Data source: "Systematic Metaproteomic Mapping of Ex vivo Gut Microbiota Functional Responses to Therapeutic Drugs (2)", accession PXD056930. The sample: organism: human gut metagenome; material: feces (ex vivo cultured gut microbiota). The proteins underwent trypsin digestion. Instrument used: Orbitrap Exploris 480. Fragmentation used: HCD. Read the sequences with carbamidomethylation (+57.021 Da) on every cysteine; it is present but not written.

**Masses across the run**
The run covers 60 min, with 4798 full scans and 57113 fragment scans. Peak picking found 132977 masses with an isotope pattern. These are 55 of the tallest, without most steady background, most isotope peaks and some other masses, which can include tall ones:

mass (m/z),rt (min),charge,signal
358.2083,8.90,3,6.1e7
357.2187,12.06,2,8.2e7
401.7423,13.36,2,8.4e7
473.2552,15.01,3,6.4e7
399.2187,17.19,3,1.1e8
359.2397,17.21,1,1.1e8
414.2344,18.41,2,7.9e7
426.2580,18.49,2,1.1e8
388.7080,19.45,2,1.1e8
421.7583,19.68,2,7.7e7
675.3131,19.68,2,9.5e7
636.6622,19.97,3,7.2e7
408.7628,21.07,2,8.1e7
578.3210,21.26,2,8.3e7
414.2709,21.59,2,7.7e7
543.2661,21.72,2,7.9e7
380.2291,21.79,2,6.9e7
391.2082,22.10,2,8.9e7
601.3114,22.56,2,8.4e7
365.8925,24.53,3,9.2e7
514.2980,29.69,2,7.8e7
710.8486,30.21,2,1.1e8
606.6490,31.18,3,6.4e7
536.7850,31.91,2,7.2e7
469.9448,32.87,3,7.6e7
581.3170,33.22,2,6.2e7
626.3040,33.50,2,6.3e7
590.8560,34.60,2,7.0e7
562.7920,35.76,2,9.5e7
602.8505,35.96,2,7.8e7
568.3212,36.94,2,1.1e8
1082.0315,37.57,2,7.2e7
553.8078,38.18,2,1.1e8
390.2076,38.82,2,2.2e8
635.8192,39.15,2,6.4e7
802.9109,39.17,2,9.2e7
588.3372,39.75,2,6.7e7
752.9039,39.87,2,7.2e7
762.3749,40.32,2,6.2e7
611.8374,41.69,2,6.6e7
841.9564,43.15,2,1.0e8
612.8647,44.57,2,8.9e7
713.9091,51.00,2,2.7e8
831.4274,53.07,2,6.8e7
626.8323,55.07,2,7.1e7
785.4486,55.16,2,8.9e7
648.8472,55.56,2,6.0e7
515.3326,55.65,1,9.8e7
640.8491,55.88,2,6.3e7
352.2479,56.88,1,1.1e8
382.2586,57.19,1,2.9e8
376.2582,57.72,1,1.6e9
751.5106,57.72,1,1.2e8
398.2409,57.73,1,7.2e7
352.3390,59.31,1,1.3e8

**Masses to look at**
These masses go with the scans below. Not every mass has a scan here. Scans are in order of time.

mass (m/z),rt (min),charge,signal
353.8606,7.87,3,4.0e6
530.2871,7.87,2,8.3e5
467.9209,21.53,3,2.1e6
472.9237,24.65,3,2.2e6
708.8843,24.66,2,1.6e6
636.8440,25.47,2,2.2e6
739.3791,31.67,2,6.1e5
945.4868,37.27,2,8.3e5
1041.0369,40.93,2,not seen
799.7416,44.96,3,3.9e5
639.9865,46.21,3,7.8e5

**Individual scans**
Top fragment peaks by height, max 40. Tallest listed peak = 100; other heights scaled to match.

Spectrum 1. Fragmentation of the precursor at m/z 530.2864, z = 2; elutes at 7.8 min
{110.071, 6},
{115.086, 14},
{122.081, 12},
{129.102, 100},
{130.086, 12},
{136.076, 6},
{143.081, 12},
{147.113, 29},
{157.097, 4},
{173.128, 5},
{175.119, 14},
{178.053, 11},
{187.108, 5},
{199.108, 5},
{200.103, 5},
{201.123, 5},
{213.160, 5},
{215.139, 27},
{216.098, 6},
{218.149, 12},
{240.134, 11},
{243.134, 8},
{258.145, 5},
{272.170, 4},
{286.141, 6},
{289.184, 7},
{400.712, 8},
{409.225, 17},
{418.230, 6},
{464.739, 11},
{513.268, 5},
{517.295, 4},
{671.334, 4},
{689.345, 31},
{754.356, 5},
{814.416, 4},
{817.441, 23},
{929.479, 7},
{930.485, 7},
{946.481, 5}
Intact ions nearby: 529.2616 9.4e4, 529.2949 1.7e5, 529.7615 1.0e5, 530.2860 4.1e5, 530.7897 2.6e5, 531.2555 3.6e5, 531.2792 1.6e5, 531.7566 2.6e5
Rank 1: LEKGDVEAAK
Estimated confidence: high, 99%
What each peak is: 115.086 is internal AA-CO; 129.102 is y1-H2O+; 130.086 is y1-NH3+; 143.081 is internal AA; 147.113 is y1+; 201.123 is y2-NH3+; 215.139 is a2+; 218.149 is y2+; 240.134 is internal EK-H2O; 243.134 is b2+; 258.145 is internal EK; 289.184 is y3+; 400.712 is y8-NH3++; 409.225 is y8++; 418.230 is y4+; 464.739 is y9-H2O++; 517.295 is y5+; 671.334 is y7-H2O+; 689.345 is y7+; 754.356 is b7-NH3+; 817.441 is y8+; 946.481 is y9+

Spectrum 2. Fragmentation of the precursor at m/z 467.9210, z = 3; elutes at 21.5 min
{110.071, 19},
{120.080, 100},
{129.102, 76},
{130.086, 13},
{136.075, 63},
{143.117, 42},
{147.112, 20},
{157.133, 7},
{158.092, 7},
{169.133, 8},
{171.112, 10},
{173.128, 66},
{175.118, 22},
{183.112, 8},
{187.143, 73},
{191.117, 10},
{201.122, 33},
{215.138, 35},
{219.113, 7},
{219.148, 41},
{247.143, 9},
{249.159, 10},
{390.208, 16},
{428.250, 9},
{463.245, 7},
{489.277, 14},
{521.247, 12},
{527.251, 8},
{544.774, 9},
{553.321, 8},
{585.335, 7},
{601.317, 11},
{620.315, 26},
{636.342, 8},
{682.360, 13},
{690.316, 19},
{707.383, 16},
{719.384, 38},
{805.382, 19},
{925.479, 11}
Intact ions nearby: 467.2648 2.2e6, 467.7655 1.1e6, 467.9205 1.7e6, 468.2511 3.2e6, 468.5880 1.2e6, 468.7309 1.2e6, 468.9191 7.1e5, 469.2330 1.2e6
Rank 1: SILYDKELQHR
Estimated confidence: high, 99%
What each peak is: 110.071 is immonium H; 136.075 is immonium Y; 158.092 is y1-NH3+; 173.128 is a2+; 175.118 is y1+; 183.112 is b2-H2O+; 201.122 is b2+; 463.245 is y7++; 544.774 is y8++; 553.321 is y4+; 601.317 is y9++; 682.360 is y5+; 925.479 is y7+

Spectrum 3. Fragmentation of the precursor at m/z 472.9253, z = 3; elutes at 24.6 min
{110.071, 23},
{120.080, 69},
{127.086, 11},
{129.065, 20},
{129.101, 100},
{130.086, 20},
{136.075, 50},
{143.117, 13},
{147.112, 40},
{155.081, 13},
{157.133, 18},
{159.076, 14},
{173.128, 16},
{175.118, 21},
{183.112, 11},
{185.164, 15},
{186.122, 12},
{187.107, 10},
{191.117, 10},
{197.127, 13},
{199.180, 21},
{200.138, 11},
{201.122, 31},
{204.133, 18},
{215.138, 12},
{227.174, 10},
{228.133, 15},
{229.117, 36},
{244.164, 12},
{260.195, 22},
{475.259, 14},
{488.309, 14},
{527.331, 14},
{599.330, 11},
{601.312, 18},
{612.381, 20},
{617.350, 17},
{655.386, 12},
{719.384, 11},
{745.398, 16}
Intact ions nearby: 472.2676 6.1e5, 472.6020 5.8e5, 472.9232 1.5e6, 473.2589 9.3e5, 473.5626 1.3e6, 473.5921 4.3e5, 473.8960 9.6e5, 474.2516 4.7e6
Rank 1: KTLEEAGAEVELK
Estimated confidence: high, 99%
What each peak is: 129.101 is y1-H2O+; 130.086 is y1-NH3+; 147.112 is y1+; 228.133 is b4-NH3++; 260.195 is y2+; 488.309 is y4+; 599.330 is y5-H2O+; 601.312 is b5+; 617.350 is y5+; 745.398 is y7+

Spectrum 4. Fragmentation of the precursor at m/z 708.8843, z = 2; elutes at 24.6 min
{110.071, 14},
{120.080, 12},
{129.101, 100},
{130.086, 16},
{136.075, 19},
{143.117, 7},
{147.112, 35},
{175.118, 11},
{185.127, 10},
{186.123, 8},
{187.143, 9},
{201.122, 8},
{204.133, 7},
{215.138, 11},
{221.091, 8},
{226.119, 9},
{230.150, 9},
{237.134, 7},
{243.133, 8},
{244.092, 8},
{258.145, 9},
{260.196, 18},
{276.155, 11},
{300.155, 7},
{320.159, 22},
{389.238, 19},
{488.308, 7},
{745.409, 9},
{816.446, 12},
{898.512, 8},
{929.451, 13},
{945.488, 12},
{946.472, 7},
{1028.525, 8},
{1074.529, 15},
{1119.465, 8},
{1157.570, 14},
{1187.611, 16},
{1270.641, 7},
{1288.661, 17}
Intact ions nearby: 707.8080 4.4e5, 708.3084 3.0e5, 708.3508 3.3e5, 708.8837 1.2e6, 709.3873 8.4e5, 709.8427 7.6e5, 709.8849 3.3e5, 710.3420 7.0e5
The same neutral mass as scan 3, in a different charge state and at about the same time. Shared peaks include that scan's y1+, y2+, y4+ and y7+.
Rank 1: KTLEEAGAEVELK
Estimated confidence: high, 99%
What each peak is: 129.101 is y1-H2O+; 130.086 is y1-NH3+; 147.112 is y1+; 187.143 is internal TL-CO; 215.138 is internal TL; 230.150 is b2+; 243.133 is internal LE; 260.196 is y2+; 300.155 is internal AEV; 389.238 is y3+; 488.308 is y4+; 745.409 is y7+; 816.446 is y8+; 929.451 is b9+; 945.488 is y9+; 1028.525 is b10+; 1074.529 is y10+; 1157.570 is b11+; 1187.611 is y11+; 1270.641 is b12+; 1288.661 is y12+

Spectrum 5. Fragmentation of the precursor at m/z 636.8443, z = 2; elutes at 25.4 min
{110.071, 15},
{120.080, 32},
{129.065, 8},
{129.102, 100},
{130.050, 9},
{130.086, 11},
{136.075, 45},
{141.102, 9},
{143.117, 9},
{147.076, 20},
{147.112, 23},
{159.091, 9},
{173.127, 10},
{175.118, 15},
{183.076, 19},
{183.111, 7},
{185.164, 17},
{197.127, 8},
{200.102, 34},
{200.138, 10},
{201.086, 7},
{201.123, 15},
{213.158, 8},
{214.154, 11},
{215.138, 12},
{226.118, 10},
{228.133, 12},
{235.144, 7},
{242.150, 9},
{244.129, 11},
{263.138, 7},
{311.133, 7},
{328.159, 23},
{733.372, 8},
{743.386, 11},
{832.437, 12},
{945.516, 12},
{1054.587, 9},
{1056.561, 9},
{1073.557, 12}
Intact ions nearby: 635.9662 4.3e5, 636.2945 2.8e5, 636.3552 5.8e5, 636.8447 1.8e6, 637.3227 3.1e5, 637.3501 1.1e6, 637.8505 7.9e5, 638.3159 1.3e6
Rank 1: AQQIVDATDKLA
Estimated confidence: fairly high, 90%
What each peak is: 183.076 is b2-NH3+; 200.102 is b2+; 311.133 is b3-NH3+; 328.159 is b3+; 733.372 is y7+; 832.437 is y8+; 945.516 is y9+; 1056.561 is y10-NH3+

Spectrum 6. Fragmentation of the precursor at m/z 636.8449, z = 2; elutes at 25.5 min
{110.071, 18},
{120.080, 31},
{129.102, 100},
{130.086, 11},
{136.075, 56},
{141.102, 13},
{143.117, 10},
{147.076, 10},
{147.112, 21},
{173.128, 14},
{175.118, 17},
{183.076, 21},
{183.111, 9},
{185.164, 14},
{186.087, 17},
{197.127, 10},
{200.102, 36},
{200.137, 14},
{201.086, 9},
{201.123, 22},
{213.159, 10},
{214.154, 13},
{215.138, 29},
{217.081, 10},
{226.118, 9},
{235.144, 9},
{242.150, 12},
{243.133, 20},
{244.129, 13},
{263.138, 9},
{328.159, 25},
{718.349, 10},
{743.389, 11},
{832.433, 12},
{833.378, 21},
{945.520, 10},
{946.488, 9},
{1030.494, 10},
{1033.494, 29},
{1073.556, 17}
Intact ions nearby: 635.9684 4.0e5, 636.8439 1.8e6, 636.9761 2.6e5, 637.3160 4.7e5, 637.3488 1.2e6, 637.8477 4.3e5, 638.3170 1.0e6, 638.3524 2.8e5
The same precursor as scan 5 and at about the same time. Shared peaks include that scan's b2+, b3+, y8+ and y9+.
Rank 1: AQQIVDATDKLA
Estimated confidence: medium, 65%
What each peak is: 183.076 is b2-NH3+; 200.102 is b2+; 328.159 is b3+; 832.433 is y8+; 945.520 is y9+

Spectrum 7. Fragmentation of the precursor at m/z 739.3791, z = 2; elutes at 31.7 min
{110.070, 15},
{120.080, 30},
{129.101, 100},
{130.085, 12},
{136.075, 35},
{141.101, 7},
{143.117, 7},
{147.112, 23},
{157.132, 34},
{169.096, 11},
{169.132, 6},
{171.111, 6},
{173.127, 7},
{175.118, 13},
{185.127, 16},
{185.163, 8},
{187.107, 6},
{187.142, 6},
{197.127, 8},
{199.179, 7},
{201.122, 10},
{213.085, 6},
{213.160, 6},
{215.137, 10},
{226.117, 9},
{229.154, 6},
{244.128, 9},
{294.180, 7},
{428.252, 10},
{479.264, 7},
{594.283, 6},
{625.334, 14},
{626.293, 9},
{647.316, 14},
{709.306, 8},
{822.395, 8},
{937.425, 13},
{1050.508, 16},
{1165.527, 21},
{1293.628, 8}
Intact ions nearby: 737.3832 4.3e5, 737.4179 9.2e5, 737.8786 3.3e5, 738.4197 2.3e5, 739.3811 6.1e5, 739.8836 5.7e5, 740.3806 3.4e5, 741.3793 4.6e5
Rank 1: AIKDIDIDDNAFK
Estimated confidence: high, 99%
What each peak is: 120.080 is immonium F; 129.101 is y1-H2O+; 130.085 is y1-NH3+; 147.112 is y1+; 157.132 is a2+; 185.127 is b2+; 244.128 is internal KD; 294.180 is y2+; 428.252 is b4+; 479.264 is y4+; 594.283 is y5+; 647.316 is y11++; 709.306 is y6+; 822.395 is y7+; 937.425 is y8+; 1050.508 is y9+; 1165.527 is y10+; 1293.628 is y11+

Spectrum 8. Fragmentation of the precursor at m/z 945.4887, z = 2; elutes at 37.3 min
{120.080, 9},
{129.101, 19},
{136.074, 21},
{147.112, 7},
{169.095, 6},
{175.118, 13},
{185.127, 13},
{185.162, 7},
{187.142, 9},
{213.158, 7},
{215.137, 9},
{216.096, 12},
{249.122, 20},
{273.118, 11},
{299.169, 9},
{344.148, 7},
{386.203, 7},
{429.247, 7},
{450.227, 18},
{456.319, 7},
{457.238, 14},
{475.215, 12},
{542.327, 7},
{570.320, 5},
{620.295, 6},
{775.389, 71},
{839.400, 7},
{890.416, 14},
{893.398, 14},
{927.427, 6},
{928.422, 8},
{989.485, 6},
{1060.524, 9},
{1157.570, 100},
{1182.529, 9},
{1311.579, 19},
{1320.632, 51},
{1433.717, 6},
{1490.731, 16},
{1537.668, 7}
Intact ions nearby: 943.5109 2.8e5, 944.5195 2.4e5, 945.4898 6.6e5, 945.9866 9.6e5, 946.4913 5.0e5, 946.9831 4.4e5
Rank 1: IASQGIYPAVDPLDSTSR
Estimated confidence: high, 99%
What each peak is: 136.074 is immonium Y; 169.095 is internal PA; 175.118 is y1+; 185.127 is b2+; 216.096 is internal SQ; 273.118 is internal SQG; 299.169 is internal QGI; 386.203 is internal SQGI; 450.227 is y4+; 457.238 is b5+; 542.327 is a6+; 570.320 is b6+; 775.389 is y7+; 890.416 is y8+; 989.485 is y9+; 1060.524 is y10+; 1157.570 is y11+; 1320.632 is y12+; 1433.717 is y13+; 1490.731 is y14+

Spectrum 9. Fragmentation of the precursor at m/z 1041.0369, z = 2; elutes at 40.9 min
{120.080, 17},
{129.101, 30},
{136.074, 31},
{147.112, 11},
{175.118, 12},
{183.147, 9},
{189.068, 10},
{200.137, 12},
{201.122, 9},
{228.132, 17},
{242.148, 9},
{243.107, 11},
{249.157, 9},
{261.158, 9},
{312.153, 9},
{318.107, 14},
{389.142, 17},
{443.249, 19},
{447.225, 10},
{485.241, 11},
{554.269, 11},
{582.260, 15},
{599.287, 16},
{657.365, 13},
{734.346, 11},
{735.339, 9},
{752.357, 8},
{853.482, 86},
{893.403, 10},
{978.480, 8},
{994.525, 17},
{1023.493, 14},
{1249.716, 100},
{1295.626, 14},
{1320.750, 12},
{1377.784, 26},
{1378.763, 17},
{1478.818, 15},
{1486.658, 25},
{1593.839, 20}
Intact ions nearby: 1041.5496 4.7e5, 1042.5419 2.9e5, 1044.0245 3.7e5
Rank 1: GMEAVDTGAPISVPVGPGTLGR
Estimated confidence: high, 99%
What each peak is: 175.118 is y1+; 189.068 is b2+; 201.122 is internal IS; 318.107 is b3+; 389.142 is b4+; 657.365 is y7+; 853.482 is y9+; 1249.716 is y13+; 1320.750 is y14+; 1377.784 is y15+; 1478.818 is y16+; 1593.839 is y17+

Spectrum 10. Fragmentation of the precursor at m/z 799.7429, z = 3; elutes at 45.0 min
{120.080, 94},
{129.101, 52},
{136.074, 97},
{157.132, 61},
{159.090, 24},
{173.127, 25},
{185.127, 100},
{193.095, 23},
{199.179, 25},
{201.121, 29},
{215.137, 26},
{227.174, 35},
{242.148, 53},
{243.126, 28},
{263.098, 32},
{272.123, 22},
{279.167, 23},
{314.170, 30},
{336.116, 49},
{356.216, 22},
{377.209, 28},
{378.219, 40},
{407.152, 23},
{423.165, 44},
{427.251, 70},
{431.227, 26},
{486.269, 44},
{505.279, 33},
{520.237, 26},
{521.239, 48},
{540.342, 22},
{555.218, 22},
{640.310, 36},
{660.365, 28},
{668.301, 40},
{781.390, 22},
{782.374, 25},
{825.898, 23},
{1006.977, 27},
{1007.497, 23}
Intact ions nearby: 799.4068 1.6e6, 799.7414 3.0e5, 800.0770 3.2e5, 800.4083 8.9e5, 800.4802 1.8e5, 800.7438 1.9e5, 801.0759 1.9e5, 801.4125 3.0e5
Rank 1: IATVTNFPHGNDDIEIALAETR
Estimated confidence: low, 60%
What each peak is: 120.080 is immonium F; 157.132 is a2+; 185.127 is b2+; 314.170 is internal EIA; 356.216 is internal IEI; 378.219 is y7-H2O++; 660.365 is y6+; 825.898 is y15++; 1006.977 is y18++

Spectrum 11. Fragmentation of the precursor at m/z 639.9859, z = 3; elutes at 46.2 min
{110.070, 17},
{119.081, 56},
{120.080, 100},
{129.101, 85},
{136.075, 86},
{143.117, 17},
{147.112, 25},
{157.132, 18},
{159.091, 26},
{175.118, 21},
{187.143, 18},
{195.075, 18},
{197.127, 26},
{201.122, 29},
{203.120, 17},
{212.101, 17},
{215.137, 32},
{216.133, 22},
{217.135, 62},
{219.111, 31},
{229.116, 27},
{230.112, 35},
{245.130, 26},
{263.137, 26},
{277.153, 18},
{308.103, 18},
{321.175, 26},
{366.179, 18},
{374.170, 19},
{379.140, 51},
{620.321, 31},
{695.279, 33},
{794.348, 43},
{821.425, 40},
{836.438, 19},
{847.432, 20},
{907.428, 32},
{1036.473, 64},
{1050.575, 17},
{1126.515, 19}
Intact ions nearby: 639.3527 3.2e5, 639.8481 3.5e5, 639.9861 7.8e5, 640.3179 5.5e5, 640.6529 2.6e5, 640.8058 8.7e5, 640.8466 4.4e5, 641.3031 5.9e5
Rank 1: TQSFSKIEDYVEAVSSK
Estimated confidence: fairly high, 90%
What each peak is: 120.080 is immonium F; 129.101 is y1-H2O+; 136.075 is immonium Y; 147.112 is y1+; 212.101 is b2-H2O+; 216.133 is y2-H2O+; 230.112 is b2+; 321.175 is y3+; 620.321 is y6+; 1126.515 is y10+

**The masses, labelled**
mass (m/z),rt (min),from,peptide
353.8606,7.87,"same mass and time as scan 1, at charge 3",LEKGDVEAAK
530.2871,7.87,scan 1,LEKGDVEAAK
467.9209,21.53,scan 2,SILYDKELQHR
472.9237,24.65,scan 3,KTLEEAGAEVELK
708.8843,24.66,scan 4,KTLEEAGAEVELK
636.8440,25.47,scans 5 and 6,AQQIVDATDKLA
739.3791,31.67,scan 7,AIKDIDIDDNAFK
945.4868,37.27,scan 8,IASQGIYPAVDPLDSTSR
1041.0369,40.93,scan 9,GMEAVDTGAPISVPVGPGTLGR
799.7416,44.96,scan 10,IATVTNFPHGNDDIEIALAETR (uncertain)
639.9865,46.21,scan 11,TQSFSKIEDYVEAVSSK